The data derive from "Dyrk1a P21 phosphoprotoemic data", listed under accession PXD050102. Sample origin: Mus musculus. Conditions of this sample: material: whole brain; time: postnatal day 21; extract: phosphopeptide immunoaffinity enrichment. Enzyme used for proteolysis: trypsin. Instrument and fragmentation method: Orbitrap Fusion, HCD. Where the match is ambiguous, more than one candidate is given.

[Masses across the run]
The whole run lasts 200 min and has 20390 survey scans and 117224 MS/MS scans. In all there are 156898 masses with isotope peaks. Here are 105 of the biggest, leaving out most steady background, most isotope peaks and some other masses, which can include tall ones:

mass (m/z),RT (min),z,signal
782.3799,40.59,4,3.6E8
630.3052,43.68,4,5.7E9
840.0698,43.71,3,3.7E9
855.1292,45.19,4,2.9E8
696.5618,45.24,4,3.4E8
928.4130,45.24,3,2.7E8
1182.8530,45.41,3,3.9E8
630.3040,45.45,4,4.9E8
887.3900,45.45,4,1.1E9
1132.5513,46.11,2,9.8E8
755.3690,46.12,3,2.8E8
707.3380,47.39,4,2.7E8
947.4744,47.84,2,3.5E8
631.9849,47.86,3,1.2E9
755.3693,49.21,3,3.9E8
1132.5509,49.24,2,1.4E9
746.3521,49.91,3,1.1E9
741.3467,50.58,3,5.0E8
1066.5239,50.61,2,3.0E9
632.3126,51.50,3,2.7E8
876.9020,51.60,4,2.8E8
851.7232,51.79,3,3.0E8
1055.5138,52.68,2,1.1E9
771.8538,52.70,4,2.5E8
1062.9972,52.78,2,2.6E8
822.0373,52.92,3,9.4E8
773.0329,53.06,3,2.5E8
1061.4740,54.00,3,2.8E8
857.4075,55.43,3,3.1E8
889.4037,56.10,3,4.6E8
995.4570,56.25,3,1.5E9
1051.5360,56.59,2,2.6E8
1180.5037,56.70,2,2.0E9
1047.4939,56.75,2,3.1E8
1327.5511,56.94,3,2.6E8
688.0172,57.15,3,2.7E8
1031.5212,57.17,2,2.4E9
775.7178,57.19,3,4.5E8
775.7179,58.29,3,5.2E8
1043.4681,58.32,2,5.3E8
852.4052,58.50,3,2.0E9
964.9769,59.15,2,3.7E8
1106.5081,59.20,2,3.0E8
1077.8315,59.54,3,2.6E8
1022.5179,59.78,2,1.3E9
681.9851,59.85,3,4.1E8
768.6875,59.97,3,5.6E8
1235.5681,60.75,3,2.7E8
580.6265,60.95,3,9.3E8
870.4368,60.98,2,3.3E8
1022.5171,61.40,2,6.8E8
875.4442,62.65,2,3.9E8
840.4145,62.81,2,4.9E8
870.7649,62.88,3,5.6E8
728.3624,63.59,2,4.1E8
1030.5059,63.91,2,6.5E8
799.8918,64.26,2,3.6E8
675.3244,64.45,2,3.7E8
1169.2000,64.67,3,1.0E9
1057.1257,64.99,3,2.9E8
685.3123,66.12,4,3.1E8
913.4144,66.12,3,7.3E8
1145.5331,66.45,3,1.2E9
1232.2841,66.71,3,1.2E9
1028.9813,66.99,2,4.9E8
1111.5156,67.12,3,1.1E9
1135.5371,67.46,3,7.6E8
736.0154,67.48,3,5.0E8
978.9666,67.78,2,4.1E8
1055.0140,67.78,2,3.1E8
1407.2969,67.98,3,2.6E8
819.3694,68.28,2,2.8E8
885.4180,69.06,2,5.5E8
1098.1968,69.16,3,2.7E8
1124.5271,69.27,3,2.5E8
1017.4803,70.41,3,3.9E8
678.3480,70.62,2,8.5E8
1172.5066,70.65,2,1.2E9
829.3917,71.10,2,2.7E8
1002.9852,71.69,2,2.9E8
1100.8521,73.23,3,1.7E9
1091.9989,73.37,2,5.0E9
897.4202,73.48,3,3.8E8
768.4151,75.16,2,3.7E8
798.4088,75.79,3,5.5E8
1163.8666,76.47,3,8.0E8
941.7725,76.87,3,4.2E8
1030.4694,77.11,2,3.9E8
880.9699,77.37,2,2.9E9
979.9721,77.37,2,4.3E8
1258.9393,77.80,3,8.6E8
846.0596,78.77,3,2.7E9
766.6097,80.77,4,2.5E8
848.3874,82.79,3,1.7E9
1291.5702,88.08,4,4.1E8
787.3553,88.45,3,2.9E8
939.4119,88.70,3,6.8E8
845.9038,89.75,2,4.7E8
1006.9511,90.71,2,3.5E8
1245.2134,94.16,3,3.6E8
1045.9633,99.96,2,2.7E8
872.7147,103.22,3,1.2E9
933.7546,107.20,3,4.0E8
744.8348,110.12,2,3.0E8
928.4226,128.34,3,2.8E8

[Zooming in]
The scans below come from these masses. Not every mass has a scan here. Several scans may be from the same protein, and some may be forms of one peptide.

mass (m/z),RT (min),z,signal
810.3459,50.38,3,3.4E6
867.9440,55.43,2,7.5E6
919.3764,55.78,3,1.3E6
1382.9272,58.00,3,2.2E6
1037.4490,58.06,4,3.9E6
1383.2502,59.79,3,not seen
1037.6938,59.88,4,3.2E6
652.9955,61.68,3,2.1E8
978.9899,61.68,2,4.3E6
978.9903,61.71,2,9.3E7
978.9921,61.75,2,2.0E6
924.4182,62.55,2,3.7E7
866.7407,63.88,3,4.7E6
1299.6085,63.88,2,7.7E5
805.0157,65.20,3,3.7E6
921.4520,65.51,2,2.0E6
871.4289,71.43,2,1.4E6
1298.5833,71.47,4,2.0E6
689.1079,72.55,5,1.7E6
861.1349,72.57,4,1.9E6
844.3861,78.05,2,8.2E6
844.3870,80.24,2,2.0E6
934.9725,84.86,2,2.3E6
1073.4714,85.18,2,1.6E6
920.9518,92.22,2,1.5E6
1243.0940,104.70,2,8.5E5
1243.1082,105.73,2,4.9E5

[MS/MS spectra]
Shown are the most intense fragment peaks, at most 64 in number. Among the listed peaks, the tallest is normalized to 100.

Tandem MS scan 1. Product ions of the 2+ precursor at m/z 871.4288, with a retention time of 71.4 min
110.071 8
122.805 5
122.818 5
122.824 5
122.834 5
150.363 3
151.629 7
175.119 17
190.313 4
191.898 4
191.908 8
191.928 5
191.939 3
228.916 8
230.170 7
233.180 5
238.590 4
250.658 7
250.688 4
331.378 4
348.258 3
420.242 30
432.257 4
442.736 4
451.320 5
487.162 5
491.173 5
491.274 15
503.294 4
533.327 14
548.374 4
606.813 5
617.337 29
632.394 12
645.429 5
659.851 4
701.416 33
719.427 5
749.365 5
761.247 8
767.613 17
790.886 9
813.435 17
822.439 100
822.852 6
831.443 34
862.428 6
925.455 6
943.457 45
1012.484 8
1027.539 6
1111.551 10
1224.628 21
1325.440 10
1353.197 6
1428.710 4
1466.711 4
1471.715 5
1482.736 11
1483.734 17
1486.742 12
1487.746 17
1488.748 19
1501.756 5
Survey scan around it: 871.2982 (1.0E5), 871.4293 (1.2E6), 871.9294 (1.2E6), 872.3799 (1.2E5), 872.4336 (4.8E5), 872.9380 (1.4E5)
Candidate: (+304.21)-DIVS(+79.97)PGGDNAGSLR 0.99
Protein: G protein-regulated inducer of neurite outgrowth 1 (Gprin1, Q3UNH4)
Interpreted peaks:
- 175.12: y1
- 420.24: b1
- 432.26: y4
- 503.29: y5
- 533.33: b2
- 617.34: y6
- 632.39: b3
- 701.42: b4-H3PO4
- 822.44: parent-H3PO4++
- 862.43: parent-H2O++
- 925.46: y10-H2O
- 943.46: y10
- 1012.48: y11-H3PO4
- 1027.54: b8-H3PO4
- 1111.55: y12-H3PO4
- 1224.63: y13-H3PO4

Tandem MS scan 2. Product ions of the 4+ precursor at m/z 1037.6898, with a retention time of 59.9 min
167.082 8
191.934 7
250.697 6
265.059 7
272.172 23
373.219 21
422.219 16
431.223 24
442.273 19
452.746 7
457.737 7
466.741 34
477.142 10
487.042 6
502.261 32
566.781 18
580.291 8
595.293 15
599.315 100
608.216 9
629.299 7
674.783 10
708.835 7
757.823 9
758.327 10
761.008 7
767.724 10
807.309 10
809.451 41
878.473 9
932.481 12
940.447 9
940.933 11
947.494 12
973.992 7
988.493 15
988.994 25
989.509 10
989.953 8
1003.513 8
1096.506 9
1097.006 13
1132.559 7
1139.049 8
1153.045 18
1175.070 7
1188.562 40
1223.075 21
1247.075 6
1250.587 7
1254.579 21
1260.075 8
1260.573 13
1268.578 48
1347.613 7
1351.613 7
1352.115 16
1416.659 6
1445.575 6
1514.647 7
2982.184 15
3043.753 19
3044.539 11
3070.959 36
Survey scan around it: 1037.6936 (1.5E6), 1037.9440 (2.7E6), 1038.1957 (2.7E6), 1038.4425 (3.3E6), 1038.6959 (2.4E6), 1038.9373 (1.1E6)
Candidate: (+304.21)-HTSSSGAAEGASC(+57.02)SERPAGSLAC(+57.02)PS(+79.97)PN(+0.98)C(+57.02)S(+79.97)PLPETPR 0.90
Protein: G protein-regulated inducer of neurite outgrowth 1 (Gprin1, Q3UNH4)
Interpreted peaks:
- 265.06: PS(+79.97) internal
- 272.17: y2
- 373.22: y3
- 422.22: b6-H2O++
- 431.22: b6++
- 442.27: b1
- 457.74: b7-H2O++
- 466.74: b7++
- 477.14: PS(+79.97)PN(+0.98) internal
- 502.26: y4
- 566.78: b9++
- 595.29: b10++
- 599.32: y5
- 674.78: y11++
- 757.82: y13-H3PO4++
- 758.33: y13-H3PO4++ M+1
- 809.45: y7
- 878.47: y8-H3PO4
- 932.48: b7
- 1003.51: b8
- 1096.51: b20++
- 1097.01: b20++ M+1
- 1132.56: b9
- 1153.05: b21++
- 1188.56: b22++
- 1250.59: y11-H3PO4
- 1260.08: b23-NH3++
- 1260.57: b23-NH3++ M+1
- 1268.58: b23++
- 1351.61: b25-H3PO4++
- 1352.12: b25-H3PO4++ M+1
- 1514.65: y13-H3PO4

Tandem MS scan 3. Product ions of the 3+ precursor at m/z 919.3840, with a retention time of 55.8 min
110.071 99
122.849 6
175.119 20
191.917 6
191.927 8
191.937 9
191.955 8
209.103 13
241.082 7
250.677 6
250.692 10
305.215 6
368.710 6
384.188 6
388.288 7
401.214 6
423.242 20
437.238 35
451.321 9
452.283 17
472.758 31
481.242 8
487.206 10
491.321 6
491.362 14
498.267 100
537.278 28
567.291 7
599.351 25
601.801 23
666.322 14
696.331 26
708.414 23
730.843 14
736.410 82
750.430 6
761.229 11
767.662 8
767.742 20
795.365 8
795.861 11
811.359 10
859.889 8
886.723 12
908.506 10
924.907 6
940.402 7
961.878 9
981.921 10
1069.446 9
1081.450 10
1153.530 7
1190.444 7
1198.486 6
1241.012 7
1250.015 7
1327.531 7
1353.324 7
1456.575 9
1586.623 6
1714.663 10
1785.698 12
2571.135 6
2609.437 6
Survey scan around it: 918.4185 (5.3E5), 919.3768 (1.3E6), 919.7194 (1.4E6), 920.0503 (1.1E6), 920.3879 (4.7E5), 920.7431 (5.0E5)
Candidate: (+304.21)-FFHHAEEEEEEEDES(+79.97)PPER 0.99
Protein: Inositol hexakisphosphate and diphosphoinositol-pentakisphosphate kinase (Ppip5k2, E9Q9J4)
Interpreted peaks:
- 110.07: Imm-H
- 175.12: y1
- 209.10: HA internal
- 305.22: tag ion
- 368.71: b3++
- 384.19: y3-NH3
- 401.21: y3
- 437.24: b4++
- 452.28: b1
- 472.76: b5++
- 481.24: y4-NH3
- 498.27: y4
- 537.28: b6++
- 567.29: y5-H3PO4
- 599.35: b2
- 601.80: b7++
- 666.32: b8++
- 696.33: y6-H3PO4
- 708.41: a3
- 730.84: b9++
- 736.41: b3
- 795.37: b10++
- 795.86: b10++ M+1
- 811.36: y7-H3PO4
- 859.89: b11++
- 886.72: parent-H3PO4+++
- 940.40: y8-H3PO4
- 961.88: y16-H3PO4++
- 981.92: b13++
- 1069.45: y9-H3PO4
- 1198.49: y10-H3PO4
- 1327.53: y11-H3PO4
- 1456.58: y12-H3PO4
- 1714.66: y14-H3PO4
- 1785.70: y15-H3PO4

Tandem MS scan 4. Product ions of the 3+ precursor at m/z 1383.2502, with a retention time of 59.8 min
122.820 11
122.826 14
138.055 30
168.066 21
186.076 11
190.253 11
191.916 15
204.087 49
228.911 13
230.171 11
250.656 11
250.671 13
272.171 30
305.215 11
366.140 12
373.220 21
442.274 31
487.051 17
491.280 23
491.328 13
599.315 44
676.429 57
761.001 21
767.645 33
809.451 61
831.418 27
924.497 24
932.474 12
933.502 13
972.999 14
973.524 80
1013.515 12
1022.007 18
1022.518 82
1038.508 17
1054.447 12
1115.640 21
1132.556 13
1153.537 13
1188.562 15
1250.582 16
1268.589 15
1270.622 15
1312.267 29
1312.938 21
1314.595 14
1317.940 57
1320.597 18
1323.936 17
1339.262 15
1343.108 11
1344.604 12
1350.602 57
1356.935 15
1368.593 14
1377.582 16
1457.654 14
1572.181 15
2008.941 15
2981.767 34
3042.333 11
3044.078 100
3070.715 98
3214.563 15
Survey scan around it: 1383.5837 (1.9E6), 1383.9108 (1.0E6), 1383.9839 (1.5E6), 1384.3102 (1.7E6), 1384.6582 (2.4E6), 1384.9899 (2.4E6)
The same neutral mass as scan 2, in a different charge state and at about the same time. Recurring here: that scan's b7, b9, b22++, b23++, y2, y3, y5 and y7.
Candidate: (+304.21)-HTSSSGAAEGASC(+57.02)SERPAGSLAC(+57.02)PS(+79.97)PN(+0.98)C(+57.02)S(+79.97)PLPETPR 0.90
Protein: G protein-regulated inducer of neurite outgrowth 1 (Gprin1, Q3UNH4)
Interpreted peaks:
- 272.17: y2
- 305.22: tag ion
- 373.22: y3
- 442.27: b1
- 599.32: y5
- 809.45: y7
- 932.47: b7
- 1038.51: y9-H3PO4
- 1132.56: b9
- 1153.54: y10-H3PO4
- 1188.56: b22++
- 1250.58: y11-H3PO4
- 1268.59: b23++
- 1350.60: parent-H3PO4+++
- 1377.58: parent-NH3+++
- 1457.65: b27-H3PO4++

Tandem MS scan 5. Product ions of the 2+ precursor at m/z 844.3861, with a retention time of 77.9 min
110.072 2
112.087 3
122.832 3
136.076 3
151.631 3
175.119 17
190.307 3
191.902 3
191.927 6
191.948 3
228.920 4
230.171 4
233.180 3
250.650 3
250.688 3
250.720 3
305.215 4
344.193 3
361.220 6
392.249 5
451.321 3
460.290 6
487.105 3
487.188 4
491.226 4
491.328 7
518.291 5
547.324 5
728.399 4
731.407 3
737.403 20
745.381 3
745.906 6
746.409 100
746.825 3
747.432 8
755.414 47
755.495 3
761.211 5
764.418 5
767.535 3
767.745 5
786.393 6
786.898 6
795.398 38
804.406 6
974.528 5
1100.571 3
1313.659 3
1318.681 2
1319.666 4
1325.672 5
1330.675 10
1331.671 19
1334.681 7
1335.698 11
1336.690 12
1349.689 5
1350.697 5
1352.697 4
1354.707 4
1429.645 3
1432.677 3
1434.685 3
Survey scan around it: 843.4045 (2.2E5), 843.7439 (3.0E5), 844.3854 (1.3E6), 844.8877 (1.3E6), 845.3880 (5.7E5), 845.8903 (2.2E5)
Candidate: (+304.21)-SGS(+79.97)TGS(+79.97)SLSVSVR 0.70; (+304.21)-SGS(+79.97)T(+79.97)GSSLSVSVR 0.20
These differ only in where the modification sits.
Protein: Brefeldin A-inhibited guanine nucleotide-exchange protein 3 (Arfgef3, Q3UGY8)
Interpreted peaks for the first candidate:
- 112.09: Imm-R-NH3
- 175.12: y1
- 305.22: tag ion
- 344.19: y3-NH3
- 361.22: y3
- 392.25: b1
- 460.29: y4
- 518.29: b3-H3PO4
- 547.32: y5
- 747.43: y7
- 795.40: parent-H3PO4++
- 974.53: y10-H3PO4

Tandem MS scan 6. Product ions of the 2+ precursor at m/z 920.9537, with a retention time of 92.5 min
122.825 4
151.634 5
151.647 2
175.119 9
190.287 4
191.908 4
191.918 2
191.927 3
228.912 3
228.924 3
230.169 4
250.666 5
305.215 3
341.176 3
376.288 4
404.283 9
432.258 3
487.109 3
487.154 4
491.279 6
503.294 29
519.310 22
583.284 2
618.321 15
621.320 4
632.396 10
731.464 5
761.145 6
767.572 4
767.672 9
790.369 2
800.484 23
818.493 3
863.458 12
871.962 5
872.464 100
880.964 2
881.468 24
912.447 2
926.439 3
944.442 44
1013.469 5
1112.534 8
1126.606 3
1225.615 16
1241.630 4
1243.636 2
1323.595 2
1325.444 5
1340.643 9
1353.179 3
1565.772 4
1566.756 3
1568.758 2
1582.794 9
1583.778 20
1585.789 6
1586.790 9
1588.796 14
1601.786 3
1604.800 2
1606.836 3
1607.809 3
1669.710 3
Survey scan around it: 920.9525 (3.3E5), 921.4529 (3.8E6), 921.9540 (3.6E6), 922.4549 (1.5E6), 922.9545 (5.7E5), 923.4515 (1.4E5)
Against scan 1, the neutral mass is about 99.05 Da heavier. Recurring here: scan 1's y1, y4 and y5.
Candidate: (+304.21)-VDIVS(+79.97)PGGDNAGSLR 0.90
Protein: G protein-regulated inducer of neurite outgrowth 1 (Gprin1, Q3UNH4)
Interpreted peaks:
- 175.12: y1
- 305.22: tag ion
- 376.29: a1
- 404.28: b1
- 432.26: y4
- 503.29: y5
- 519.31: b2
- 632.40: b3
- 731.46: b4
- 800.48: b5-H3PO4
- 912.45: parent-NH3++
- 926.44: y10-NH3
- 1126.61: b9-H3PO4

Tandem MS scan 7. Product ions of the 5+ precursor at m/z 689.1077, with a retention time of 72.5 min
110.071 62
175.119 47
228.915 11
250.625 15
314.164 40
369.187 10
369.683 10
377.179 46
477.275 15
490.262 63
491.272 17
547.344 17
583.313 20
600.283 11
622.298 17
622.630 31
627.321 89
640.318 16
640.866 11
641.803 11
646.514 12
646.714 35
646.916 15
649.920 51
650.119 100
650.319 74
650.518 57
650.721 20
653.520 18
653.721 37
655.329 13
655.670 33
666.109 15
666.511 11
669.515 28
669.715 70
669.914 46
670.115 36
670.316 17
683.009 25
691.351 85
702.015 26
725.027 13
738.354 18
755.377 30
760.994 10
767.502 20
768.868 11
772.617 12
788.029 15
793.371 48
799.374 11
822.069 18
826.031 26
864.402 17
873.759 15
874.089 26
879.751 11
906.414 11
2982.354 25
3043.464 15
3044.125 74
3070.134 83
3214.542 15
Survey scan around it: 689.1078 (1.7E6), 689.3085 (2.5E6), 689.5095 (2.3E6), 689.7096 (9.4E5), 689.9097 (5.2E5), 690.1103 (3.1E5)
Candidate: (+304.21)-LESYRPDTDLS(+79.97)REDT(+79.97)GC(+57.02)NLQHISDR 0.90; (+304.21)-LESYRPDT(+79.97)DLSREDT(+79.97)GC(+57.02)NLQHISDR 0.05
These differ only in where the modification sits.
Protein: Cyclin-Y (Ccny, Q8BGU5)
Interpreted peaks for the first candidate:
- 110.07: Imm-H
- 175.12: y1
- 314.16: y5++
- 369.19: y6-H2O++
- 369.68: y6-NH3++
- 377.18: y3
- 477.28: b5++
- 490.26: y4
- 547.34: b2
- 583.31: b7++
- 600.28: y10++
- 627.32: y5
- 641.80: y11-H3PO4++
- 649.92: y15+++
- 669.52: parent-H3PO4^5
- 669.72: parent-H3PO4^5 M+1
- 669.91: parent-H3PO4^5 M+2
- 670.12: parent-H3PO4^5 M+3
- 691.35: b9++
- 738.35: y6-NH3
- 755.38: y6

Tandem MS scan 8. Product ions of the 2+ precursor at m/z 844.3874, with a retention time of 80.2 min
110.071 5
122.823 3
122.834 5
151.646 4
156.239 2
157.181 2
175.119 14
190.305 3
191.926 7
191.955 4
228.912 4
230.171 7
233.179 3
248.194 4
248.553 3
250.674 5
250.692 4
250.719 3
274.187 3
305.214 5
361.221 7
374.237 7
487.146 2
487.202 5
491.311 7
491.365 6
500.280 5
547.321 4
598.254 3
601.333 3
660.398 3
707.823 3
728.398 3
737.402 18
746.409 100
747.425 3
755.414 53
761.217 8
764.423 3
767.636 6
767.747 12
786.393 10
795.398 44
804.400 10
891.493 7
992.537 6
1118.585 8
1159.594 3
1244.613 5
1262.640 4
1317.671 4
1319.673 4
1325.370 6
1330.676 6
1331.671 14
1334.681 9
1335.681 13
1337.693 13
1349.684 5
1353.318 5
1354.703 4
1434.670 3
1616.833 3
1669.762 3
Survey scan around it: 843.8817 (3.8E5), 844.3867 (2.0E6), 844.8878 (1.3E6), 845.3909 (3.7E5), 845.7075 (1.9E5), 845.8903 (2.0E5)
Candidate: (+304.21)-S(+79.97)GS(+79.97)TGSSLSVSVR 0.98
Protein: Brefeldin A-inhibited guanine nucleotide-exchange protein 3 (Arfgef3, Q3UGY8)
Interpreted peaks:
- 175.12: y1
- 274.19: y2
- 305.21: tag ion
- 361.22: y3
- 547.32: y5
- 598.25: b3-H3PO4
- 660.40: y6
- 747.43: y7
- 795.40: parent-H3PO4++
- 891.49: y9
- 992.54: y10
- 1118.59: y12-H3PO4

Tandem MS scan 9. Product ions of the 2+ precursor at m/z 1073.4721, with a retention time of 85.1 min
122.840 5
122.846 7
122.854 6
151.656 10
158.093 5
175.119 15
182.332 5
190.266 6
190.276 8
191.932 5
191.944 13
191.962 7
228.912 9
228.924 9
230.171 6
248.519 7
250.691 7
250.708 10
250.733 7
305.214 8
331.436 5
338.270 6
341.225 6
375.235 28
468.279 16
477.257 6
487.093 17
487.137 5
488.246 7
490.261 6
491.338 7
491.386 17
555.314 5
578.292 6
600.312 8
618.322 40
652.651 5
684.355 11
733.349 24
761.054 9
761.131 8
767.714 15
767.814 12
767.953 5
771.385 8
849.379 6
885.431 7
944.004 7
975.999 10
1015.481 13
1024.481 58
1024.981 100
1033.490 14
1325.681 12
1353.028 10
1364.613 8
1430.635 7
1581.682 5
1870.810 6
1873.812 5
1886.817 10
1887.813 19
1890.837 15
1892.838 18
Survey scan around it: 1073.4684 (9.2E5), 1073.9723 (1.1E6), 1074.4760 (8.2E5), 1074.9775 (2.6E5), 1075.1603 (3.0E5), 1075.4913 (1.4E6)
Candidate: (+304.21)-YSESNFS(+79.97)VDDQDLSR 0.99
Protein: Brefeldin A-inhibited guanine nucleotide-exchange protein 3 (Arfgef3, Q3UGY8)
Interpreted peaks:
- 158.09: y1-NH3
- 175.12: y1
- 305.21: tag ion
- 375.24: y3
- 468.28: b1
- 490.26: y4
- 555.31: b2
- 600.31: y5-H2O
- 618.32: y5
- 684.36: b3
- 733.35: y6
- 771.39: b4
- 885.43: b5
- 1015.48: b6-NH3
- 1024.48: parent-H3PO4++
- 1024.98: parent-H3PO4++ M+1
- 1364.61: y12-H3PO4
- 1430.64: b10-H3PO4

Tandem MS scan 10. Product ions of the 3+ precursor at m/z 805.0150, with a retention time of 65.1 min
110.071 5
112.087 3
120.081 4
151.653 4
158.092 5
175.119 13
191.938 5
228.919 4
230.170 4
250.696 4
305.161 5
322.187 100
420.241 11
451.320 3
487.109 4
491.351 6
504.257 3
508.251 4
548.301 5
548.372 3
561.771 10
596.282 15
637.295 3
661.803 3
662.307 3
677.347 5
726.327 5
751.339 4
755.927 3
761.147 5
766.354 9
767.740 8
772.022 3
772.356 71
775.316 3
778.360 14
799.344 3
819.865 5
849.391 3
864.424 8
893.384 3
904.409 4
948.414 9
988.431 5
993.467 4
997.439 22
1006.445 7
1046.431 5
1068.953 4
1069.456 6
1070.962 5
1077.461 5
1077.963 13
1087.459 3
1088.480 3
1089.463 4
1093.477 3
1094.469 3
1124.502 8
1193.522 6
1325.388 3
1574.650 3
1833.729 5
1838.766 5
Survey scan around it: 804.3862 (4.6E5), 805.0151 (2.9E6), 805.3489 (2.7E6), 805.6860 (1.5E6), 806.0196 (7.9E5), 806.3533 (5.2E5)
Candidate: (+304.21)-DGAESSRDS(+79.97)MEINEADFR 0.98
Protein: Brefeldin A-inhibited guanine nucleotide-exchange protein 3 (Arfgef3, Q3UGY8)
Interpreted peaks:
- 112.09: Imm-R-NH3
- 120.08: Imm-F
- 158.09: y1-NH3
- 175.12: y1
- 305.16: y2-NH3
- 322.19: y2
- 420.24: b1
- 504.26: b7++
- 508.25: y4
- 548.30: b3
- 561.77: b8++
- 596.28: b9-H3PO4++
- 637.30: y5
- 661.80: b10-H3PO4++
- 662.31: b10-H3PO4++ M+1
- 677.35: b4
- 726.33: b11-H3PO4++
- 751.34: y6
- 772.36: parent-H3PO4+++
- 775.32: b11++
- 799.34: parent-NH3+++
- 819.87: y14-H3PO4++
- 864.42: y7
- 904.41: b14-H3PO4++
- 948.41: y17-H3PO4++
- 993.47: y8
- 997.44: b16-H3PO4++
- 1046.43: b16++
- 1070.96: b17-H3PO4++
- 1124.50: y9
- 1193.52: y10-H3PO4

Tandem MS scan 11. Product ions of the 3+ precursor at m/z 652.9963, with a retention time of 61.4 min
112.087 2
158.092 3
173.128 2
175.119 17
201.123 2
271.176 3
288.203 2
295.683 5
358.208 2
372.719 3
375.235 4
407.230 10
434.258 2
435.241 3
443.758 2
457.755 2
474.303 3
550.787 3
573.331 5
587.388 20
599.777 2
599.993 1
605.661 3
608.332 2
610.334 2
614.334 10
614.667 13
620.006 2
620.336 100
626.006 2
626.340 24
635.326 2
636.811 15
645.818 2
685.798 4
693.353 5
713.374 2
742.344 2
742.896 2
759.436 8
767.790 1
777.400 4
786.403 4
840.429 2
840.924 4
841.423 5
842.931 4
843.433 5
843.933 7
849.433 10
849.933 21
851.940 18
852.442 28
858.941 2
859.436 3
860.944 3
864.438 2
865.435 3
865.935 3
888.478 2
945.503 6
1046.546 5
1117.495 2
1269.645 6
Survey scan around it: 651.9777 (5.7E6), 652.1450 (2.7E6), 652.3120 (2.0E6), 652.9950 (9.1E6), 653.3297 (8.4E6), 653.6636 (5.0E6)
Candidate: (+304.21)-ERPGS(+79.97)TGEGDLVSLR 0.99
Protein: G protein-regulated inducer of neurite outgrowth 1 (Gprin1, Q3UNH4)
Interpreted peaks:
- 112.09: Imm-R-NH3
- 158.09: y1-NH3
- 173.13: SL-CO internal
- 175.12: y1
- 201.12: SL internal
- 271.18: y2-NH3
- 288.20: y2
- 295.68: b2++
- 358.21: y3-NH3
- 372.72: b4++
- 375.24: y3
- 407.23: b5-H3PO4++
- 434.26: b1
- 457.76: b6-H3PO4++
- 474.30: y4
- 550.79: b8-H3PO4++
- 573.33: b2-NH3
- 587.39: y5
- 599.78: b8++
- 620.34: parent-H3PO4+++
- 635.33: y13-H3PO4++
- 636.81: b10-H3PO4++
- 685.80: b10++
- 693.35: b11-H3PO4++
- 713.37: y14-H3PO4++
- 742.34: b11++
- 759.44: y7
- 786.40: b13-H3PO4++
- 888.48: y8
- 945.50: y9
- 1046.55: y10
- 1269.65: y13-H3PO4

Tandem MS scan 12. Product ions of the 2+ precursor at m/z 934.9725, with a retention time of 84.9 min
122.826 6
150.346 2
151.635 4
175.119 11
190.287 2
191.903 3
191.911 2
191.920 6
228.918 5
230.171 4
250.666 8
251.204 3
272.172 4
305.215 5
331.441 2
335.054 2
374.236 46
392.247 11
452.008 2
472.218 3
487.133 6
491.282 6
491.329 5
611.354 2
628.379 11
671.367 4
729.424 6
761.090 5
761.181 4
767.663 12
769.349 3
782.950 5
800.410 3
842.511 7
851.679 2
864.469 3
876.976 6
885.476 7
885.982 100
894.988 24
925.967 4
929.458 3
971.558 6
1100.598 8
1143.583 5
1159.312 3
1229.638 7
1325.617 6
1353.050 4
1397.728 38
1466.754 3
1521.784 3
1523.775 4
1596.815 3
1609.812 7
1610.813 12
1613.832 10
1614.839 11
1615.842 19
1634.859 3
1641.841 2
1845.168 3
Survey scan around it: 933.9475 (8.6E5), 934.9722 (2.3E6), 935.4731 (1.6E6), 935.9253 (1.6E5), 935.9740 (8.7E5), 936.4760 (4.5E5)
Candidate: (+304.21)-S(+79.97)PAEEELTPSAVVR 0.99
Protein: Pleckstrin homology domain-containing family A member 6 (Plekha6, Q7TQG1)
Interpreted peaks:
- 175.12: y1
- 305.22: tag ion
- 472.22: b1
- 611.35: y6-NH3
- 628.38: y6
- 671.37: b4-H3PO4
- 729.42: y7
- 769.35: b4
- 800.41: b5-H3PO4
- 842.51: y8
- 885.98: parent-H3PO4++
- 925.97: parent-H2O++
- 929.46: b6-H3PO4
- 971.56: y9
- 1100.60: y10
- 1143.58: b8-H3PO4
- 1229.64: y11
- 1397.73: y13

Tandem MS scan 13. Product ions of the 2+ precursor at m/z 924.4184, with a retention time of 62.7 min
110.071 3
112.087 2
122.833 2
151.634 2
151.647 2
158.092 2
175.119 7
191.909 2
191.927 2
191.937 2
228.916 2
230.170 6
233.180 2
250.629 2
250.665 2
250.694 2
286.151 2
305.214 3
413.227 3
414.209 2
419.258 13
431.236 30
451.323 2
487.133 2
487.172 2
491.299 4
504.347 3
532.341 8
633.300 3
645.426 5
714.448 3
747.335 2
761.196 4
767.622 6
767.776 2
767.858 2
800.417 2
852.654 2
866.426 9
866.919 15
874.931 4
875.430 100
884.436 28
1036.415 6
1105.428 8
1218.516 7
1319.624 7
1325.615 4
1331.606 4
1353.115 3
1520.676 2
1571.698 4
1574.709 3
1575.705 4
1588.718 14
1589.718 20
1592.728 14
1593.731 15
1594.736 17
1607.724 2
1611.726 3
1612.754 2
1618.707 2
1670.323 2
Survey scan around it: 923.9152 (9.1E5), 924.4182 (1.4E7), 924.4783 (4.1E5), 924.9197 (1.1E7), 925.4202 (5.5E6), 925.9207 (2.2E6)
Candidate: (+304.21)-NLLS(+79.97)C(+57.02)ENSDQGAR 0.99
Protein: Glutamate decarboxylase 1 (Gad1, P48318)
Interpreted peaks:
- 112.09: Imm-R-NH3
- 158.09: y1-NH3
- 175.12: y1
- 286.15: y3-NH3
- 305.21: tag ion
- 413.23: y4-H2O
- 414.21: y4-NH3
- 419.26: b1
- 431.24: y4
- 504.35: a2
- 532.34: b2
- 633.30: y6
- 645.43: b3
- 714.45: b4-H3PO4
- 747.34: y7
- 875.43: parent-H3PO4++
- 1036.42: y9
- 1105.43: y10-H3PO4
- 1218.52: y11-H3PO4
- 1319.62: b9-H3PO4
- 1331.61: y12-H3PO4

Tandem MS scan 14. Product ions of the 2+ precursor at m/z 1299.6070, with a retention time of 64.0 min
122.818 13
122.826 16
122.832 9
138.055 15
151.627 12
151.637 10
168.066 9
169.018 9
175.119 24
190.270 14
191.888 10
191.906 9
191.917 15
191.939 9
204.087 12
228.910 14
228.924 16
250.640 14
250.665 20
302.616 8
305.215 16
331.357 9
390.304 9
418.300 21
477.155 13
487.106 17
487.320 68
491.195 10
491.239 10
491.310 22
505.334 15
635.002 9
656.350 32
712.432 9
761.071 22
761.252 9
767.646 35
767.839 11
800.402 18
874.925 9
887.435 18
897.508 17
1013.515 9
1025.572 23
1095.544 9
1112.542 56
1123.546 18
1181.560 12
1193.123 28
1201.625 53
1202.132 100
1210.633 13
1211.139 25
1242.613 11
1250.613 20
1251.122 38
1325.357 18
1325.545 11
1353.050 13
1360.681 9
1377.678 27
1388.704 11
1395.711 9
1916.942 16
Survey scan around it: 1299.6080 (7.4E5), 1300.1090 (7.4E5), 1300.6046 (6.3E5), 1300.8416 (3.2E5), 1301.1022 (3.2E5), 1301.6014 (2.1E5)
Candidate: (+304.21)-LS(+79.97)PQGQQPVS(+79.97)PQSGSPQQQR 0.99
Protein: Synapsin-3 (Syn3, Q8JZP2)
Interpreted peaks:
- 175.12: y1
- 305.22: tag ion
- 390.30: a1
- 418.30: b1
- 487.32: b2-H3PO4
- 656.35: y5
- 712.43: b4-H3PO4
- 800.40: y7
- 887.44: y8
- 897.51: b6-H3PO4
- 1025.57: b7-H3PO4
- 1112.54: y10
- 1123.55: b7
- 1181.56: y11-H3PO4
- 1250.61: parent-H3PO4++
- 1251.12: parent-H3PO4++ M+1
- 1377.68: y13-H3PO4
- 1388.70: b10-H3PO4

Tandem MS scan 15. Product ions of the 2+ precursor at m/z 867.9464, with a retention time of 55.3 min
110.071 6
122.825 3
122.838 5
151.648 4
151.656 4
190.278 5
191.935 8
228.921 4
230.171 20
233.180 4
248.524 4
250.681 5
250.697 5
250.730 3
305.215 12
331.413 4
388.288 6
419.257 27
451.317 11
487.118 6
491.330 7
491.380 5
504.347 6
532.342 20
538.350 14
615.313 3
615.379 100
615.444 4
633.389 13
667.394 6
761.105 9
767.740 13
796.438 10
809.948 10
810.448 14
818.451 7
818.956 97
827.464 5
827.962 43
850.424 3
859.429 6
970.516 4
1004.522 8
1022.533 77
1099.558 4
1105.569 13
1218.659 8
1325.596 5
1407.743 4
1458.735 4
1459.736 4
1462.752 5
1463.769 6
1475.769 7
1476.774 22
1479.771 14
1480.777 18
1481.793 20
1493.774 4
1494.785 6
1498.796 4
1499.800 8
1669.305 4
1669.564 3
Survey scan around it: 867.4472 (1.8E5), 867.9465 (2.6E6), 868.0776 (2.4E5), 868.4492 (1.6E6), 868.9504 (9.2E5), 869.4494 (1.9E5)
Candidate: (+304.21)-NLT(+79.97)PEEESK(+304.21) 0.99
Protein: Phosphatase and actin regulator 4 (Phactr4, Q501J7)
Interpreted peaks:
- 305.22: tag ion
- 419.26: b1
- 451.32: y1
- 504.35: a2
- 532.34: b2
- 538.35: y2
- 615.38: b3-H3PO4
- 667.39: y3
- 796.44: y4
- 818.96: parent-H3PO4++
- 859.43: parent-NH3++
- 970.52: b6-H3PO4
- 1004.52: y6-H2O
- 1022.53: y6
- 1099.56: b7-H3PO4
- 1105.57: y7-H3PO4
- 1218.66: y8-H3PO4

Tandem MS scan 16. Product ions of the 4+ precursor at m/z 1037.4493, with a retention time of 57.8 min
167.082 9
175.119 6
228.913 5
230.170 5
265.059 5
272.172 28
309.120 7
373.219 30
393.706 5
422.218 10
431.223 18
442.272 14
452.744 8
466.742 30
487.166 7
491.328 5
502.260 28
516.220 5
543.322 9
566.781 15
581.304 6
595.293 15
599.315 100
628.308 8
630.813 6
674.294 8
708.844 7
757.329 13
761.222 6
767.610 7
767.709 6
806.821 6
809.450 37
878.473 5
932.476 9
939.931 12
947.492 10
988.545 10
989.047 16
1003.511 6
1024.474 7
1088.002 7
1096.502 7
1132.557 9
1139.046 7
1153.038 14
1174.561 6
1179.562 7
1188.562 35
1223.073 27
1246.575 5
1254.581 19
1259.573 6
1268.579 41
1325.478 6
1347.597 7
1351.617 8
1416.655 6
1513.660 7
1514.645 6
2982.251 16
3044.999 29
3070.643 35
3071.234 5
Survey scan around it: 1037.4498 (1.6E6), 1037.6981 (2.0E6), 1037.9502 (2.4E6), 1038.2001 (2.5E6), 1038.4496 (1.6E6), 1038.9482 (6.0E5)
Compared with scan 4, this peptide measures about 0.96 Da lighter. Recurring here: scan 4's b7, b9, b22++, b23++, y2, y3, y5 and y7.
Candidate: (+304.21)-HTSSSGAAEGASC(+57.02)SERPAGSLAC(+57.02)PS(+79.97)PNC(+57.02)S(+79.97)PLPETPR 0.99
Protein: G protein-regulated inducer of neurite outgrowth 1 (Gprin1, Q3UNH4)
Interpreted peaks:
- 175.12: y1
- 265.06: PS(+79.97) internal
- 272.17: y2
- 373.22: y3
- 393.71: b5-H2O++
- 422.22: b6-H2O++
- 431.22: b6++
- 442.27: b1
- 466.74: b7++
- 502.26: y4
- 543.32: b2
- 566.78: b9++
- 581.30: y5-H2O
- 595.29: b10++
- 599.32: y5
- 630.81: b11++
- 674.29: y11++
- 757.33: y13-H3PO4++
- 809.45: y7
- 878.47: y8-H3PO4
- 932.48: b7
- 1003.51: b8
- 1024.47: b18++
- 1096.50: b20++
- 1132.56: b9
- 1153.04: b21++
- 1179.56: b22-H2O++
- 1188.56: b22++
- 1259.57: b23-H2O++
- 1268.58: b23++
- 1351.62: b25-H3PO4++
- 1513.66: y13-H3PO4

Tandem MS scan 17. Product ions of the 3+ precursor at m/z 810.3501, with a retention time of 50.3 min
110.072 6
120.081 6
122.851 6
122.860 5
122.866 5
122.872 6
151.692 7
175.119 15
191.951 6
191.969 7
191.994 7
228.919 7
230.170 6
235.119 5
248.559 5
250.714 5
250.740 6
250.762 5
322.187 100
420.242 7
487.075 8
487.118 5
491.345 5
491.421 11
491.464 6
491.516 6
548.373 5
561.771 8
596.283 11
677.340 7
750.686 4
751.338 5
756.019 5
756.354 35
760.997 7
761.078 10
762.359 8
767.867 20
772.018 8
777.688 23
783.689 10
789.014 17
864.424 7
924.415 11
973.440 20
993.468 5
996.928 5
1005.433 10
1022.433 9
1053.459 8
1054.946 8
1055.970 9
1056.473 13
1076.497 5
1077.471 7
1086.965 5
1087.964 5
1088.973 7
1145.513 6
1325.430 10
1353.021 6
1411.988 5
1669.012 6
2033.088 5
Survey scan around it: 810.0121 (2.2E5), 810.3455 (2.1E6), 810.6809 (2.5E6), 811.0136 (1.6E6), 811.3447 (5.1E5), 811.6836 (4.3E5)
Compared with scan 10, the neutral mass is about 16.01 Da heavier. Recurring here: scan 10's b1, b4, b8++, y1, y2, y6, y7 and y8.
Candidate: (+304.21)-DGAESSRDS(+79.97)M(+15.99)EINEADFR 0.75; (+304.21)-DGAES(+79.97)SRDSM(+15.99)EINEADFR 0.15; (+304.21)-DGAESS(+79.97)RDSM(+15.99)EINEADFR 0.10
These differ only in where the modification sits.
Protein: Brefeldin A-inhibited guanine nucleotide-exchange protein 3 (Arfgef3, Q3UGY8)
Interpreted peaks for the first candidate:
- 120.08: Imm-F
- 175.12: y1
- 322.19: y2
- 420.24: b1
- 561.77: b8++
- 596.28: b9-H3PO4++
- 677.34: b4
- 751.34: y6
- 777.69: parent-H3PO4+++
- 789.01: parent-CH4SO+++
- 864.42: y7
- 993.47: y8
- 1005.43: b16-H3PO4++
- 1076.50: y9-CH4SO

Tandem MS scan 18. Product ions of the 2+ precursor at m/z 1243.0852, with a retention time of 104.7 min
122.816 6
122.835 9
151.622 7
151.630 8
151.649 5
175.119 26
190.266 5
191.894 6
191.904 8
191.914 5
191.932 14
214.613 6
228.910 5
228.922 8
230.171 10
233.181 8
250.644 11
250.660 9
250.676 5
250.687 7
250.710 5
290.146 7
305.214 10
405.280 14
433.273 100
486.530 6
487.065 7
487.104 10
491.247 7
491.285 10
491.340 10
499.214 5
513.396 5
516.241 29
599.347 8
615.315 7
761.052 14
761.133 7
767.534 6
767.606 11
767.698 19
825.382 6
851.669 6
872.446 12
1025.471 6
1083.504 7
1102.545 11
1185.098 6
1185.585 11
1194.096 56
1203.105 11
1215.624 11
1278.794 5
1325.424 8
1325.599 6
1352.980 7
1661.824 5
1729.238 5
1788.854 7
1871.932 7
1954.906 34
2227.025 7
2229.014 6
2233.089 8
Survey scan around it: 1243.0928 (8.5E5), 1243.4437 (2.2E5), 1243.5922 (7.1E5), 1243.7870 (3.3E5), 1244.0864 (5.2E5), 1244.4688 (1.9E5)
Candidate: (+304.21)-QPS(+79.97)GAGLC(+57.02)DITEGTVVPEDR 0.99
Protein: Syntaxin-binding protein 5 (Stxbp5, Q8K400)
Interpreted peaks:
- 175.12: y1
- 290.15: y2
- 305.21: tag ion
- 405.28: a1
- 433.27: b1
- 499.21: y4-NH3
- 516.24: y4
- 599.35: b3-H3PO4
- 615.32: y5
- 825.38: b5
- 872.45: y8
- 1102.55: y10
- 1194.10: parent-H3PO4++
- 1215.62: y11
- 1788.85: y17
- 1954.91: y19-H3PO4

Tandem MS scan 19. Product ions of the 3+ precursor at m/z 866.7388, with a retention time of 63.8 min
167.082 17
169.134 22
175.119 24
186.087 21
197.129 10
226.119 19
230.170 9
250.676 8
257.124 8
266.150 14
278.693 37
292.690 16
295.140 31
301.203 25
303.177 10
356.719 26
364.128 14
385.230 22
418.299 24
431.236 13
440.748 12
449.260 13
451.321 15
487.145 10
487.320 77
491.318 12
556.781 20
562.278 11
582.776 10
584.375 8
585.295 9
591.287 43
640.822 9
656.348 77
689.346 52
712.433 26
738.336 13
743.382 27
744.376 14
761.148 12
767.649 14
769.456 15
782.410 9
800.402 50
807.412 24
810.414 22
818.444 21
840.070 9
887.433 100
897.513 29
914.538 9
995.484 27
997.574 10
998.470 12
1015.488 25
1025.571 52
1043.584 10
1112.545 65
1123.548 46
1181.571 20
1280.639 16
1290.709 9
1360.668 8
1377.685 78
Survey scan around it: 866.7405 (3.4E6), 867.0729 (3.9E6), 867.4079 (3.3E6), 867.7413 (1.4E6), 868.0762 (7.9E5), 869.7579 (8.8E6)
The same neutral mass as scan 14, at another charge and at about the same time. Recurring here: that scan's b1, b7, y1, y5, y7, y8 and y10.
Candidate: (+304.21)-LS(+79.97)PQGQQPVS(+79.97)PQSGSPQQQR 0.99
Protein: Synapsin-3 (Syn3, Q8JZP2)
Interpreted peaks:
- 169.13: PV-CO internal
- 175.12: y1
- 186.09: QG internal
- 197.13: PV internal
- 226.12: PQ internal
- 257.12: QQ internal
- 303.18: y2
- 364.13: PVS(+79.97) internal
- 418.30: b1
- 431.24: y3
- 487.32: b2-H3PO4
- 556.78: y10++
- 584.38: b3-H3PO4
- 585.30: b2
- 591.29: y11-H3PO4++
- 640.82: y12-H3PO4++
- 656.35: y5
- 689.35: y13-H3PO4++
- 712.43: b4-H3PO4
- 738.34: y13++
- 743.38: y6
- 769.46: b5-H3PO4
- 782.41: a4
- 800.40: y7
- 810.41: b4
- 887.43: y8
- 897.51: b6-H3PO4
- 995.48: b6
- 998.47: y9-NH3
- 1015.49: y9
- 1025.57: b7-H3PO4
- 1112.55: y10
- 1123.55: b7
- 1181.57: y11-H3PO4
- 1280.64: y12-H3PO4
- 1377.69: y13-H3PO4

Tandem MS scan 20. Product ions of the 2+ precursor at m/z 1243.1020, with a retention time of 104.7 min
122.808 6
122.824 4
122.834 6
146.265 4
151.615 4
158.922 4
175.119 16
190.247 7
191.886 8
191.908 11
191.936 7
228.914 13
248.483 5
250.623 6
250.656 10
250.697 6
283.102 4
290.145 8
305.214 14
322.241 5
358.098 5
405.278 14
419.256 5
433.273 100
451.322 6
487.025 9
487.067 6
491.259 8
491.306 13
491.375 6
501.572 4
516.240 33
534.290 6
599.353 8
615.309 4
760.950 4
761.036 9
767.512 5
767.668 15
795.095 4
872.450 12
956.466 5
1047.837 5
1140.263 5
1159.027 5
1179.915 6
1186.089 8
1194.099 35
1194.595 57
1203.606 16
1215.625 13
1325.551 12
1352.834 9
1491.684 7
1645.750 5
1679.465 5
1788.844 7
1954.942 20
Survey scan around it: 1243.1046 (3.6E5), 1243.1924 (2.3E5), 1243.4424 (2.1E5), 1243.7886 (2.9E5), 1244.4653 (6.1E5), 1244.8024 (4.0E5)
The same precursor as scan 18 and at about the same time. The peaks in common include scan 18's b1, y1, y2, y4, y5, y8, y11 and y17.
Candidate: (+304.21)-QPS(+79.97)GAGLC(+57.02)DITEGTVVPEDR 0.90
Protein: Syntaxin-binding protein 5 (Stxbp5, Q8K400)
Interpreted peaks:
- 175.12: y1
- 290.15: y2
- 305.21: tag ion
- 405.28: a1
- 433.27: b1
- 516.24: y4
- 599.35: b3-H3PO4
- 615.31: y5
- 872.45: y8
- 1194.10: parent-H3PO4++
- 1194.60: parent-H3PO4++ M+1
- 1215.63: y11
- 1788.84: y17

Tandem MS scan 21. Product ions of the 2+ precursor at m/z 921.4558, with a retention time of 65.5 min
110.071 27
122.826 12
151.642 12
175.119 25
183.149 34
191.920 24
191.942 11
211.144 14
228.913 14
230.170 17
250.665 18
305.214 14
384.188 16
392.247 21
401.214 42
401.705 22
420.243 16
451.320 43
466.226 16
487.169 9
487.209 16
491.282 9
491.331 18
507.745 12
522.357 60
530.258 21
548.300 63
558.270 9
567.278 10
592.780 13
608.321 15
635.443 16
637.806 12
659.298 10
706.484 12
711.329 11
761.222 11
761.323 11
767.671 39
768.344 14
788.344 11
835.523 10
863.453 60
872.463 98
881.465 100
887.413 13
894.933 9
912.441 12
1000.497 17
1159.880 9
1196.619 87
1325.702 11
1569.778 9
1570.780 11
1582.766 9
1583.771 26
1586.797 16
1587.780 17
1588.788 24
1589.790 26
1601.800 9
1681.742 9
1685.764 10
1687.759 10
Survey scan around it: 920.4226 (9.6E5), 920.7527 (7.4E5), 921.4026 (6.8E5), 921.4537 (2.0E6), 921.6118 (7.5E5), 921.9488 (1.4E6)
Candidate: (+304.21)-SSS(+79.97)PVLVEEEPER 0.80; (+304.21)-SS(+79.97)SPVLVEEEPER 0.10
These differ only in where the modification sits.
Protein: Phosphatase and actin regulator 4 (Phactr4, Q501J7)
Interpreted peaks for the first candidate:
- 175.12: y1
- 305.21: tag ion
- 384.19: y3-NH3
- 392.25: b1
- 401.21: y3
- 530.26: y4
- 548.30: b3-H3PO4
- 659.30: y5
- 788.34: y6
- 872.46: parent-H3PO4++
- 887.41: y7
- 912.44: parent-H2O++
- 1000.50: y8
- 1196.62: y10

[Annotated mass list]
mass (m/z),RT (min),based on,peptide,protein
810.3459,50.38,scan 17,(+304.21)-DGAESSRDS(+79.97)M(+15.99)EINEADFR (site uncertain),Arfgef3
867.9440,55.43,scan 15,(+304.21)-NLT(+79.97)PEEESK(+304.21),Phactr4
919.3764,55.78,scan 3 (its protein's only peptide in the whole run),(+304.21)-FFHHAEEEEEEEDES(+79.97)PPER,Ppip5k2 (rests on one peptide)
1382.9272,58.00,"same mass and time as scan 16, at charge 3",(+304.21)-HTSSSGAAEGASC(+57.02)SERPAGSLAC(+57.02)PS(+79.97)PNC(+57.02)S(+79.97)PLPETPR,Gprin1
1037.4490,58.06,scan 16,(+304.21)-HTSSSGAAEGASC(+57.02)SERPAGSLAC(+57.02)PS(+79.97)PNC(+57.02)S(+79.97)PLPETPR,Gprin1
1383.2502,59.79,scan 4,(+304.21)-HTSSSGAAEGASC(+57.02)SERPAGSLAC(+57.02)PS(+79.97)PN(+0.98)C(+57.02)S(+79.97)PLPETPR,Gprin1
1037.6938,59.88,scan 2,(+304.21)-HTSSSGAAEGASC(+57.02)SERPAGSLAC(+57.02)PS(+79.97)PN(+0.98)C(+57.02)S(+79.97)PLPETPR,Gprin1
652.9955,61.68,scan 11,(+304.21)-ERPGS(+79.97)TGEGDLVSLR,Gprin1
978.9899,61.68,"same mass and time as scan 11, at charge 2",(+304.21)-ERPGS(+79.97)TGEGDLVSLR,Gprin1
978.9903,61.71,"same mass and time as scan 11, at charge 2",(+304.21)-ERPGS(+79.97)TGEGDLVSLR,Gprin1
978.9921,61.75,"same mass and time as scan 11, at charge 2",(+304.21)-ERPGS(+79.97)TGEGDLVSLR,Gprin1
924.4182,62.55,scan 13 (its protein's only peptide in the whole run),(+304.21)-NLLS(+79.97)C(+57.02)ENSDQGAR,Gad1 (rests on one peptide)
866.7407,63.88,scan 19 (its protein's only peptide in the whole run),(+304.21)-LS(+79.97)PQGQQPVS(+79.97)PQSGSPQQQR,Syn3 (rests on one peptide)
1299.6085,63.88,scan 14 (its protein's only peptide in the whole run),(+304.21)-LS(+79.97)PQGQQPVS(+79.97)PQSGSPQQQR,Syn3 (rests on one peptide)
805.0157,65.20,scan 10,(+304.21)-DGAESSRDS(+79.97)MEINEADFR,Arfgef3
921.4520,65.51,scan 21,(+304.21)-SSS(+79.97)PVLVEEEPER (site uncertain),Phactr4
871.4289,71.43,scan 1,(+304.21)-DIVS(+79.97)PGGDNAGSLR,Gprin1
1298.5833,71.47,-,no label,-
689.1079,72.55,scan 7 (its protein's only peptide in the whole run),(+304.21)-LESYRPDTDLS(+79.97)REDT(+79.97)GC(+57.02)NLQHISDR (site uncertain),Ccny (rests on one peptide)
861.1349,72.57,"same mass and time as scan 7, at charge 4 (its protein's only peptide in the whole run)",(+304.21)-LESYRPDTDLS(+79.97)REDT(+79.97)GC(+57.02)NLQHISDR (site uncertain),Ccny (rests on one peptide)
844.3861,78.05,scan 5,(+304.21)-SGS(+79.97)TGS(+79.97)SLSVSVR (site uncertain),Arfgef3
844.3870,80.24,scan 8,(+304.21)-S(+79.97)GS(+79.97)TGSSLSVSVR,Arfgef3
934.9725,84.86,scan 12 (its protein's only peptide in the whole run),(+304.21)-S(+79.97)PAEEELTPSAVVR,Plekha6 (rests on one peptide)
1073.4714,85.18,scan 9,(+304.21)-YSESNFS(+79.97)VDDQDLSR,Arfgef3
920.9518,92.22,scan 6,(+304.21)-VDIVS(+79.97)PGGDNAGSLR,Gprin1
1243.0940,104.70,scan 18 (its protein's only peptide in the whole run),(+304.21)-QPS(+79.97)GAGLC(+57.02)DITEGTVVPEDR,Stxbp5 (rests on one peptide)
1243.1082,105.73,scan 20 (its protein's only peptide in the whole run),(+304.21)-QPS(+79.97)GAGLC(+57.02)DITEGTVVPEDR,Stxbp5 (rests on one peptide)

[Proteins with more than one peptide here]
- Scans 1, 2, 4, 6, 11 and 16: 4 peptides of G protein-regulated inducer of neurite outgrowth 1 (Gprin1, Q3UNH4). These scans cover residues 29-64, 178-192 and 215-229 of its 932 residues.
- Scans 5, 8, 9, 10 and 17: 3 peptides of Brefeldin A-inhibited guanine nucleotide-exchange protein 3 (Arfgef3, Q3UGY8). These scans cover residues 463-480, 587-601 and 2088-2100 of its 2170 residues.
- Scans 15 and 21: 2 peptides of Phosphatase and actin regulator 4 (Phactr4, Q501J7). These scans cover residues 116-128 and 132-140 of its 694 residues.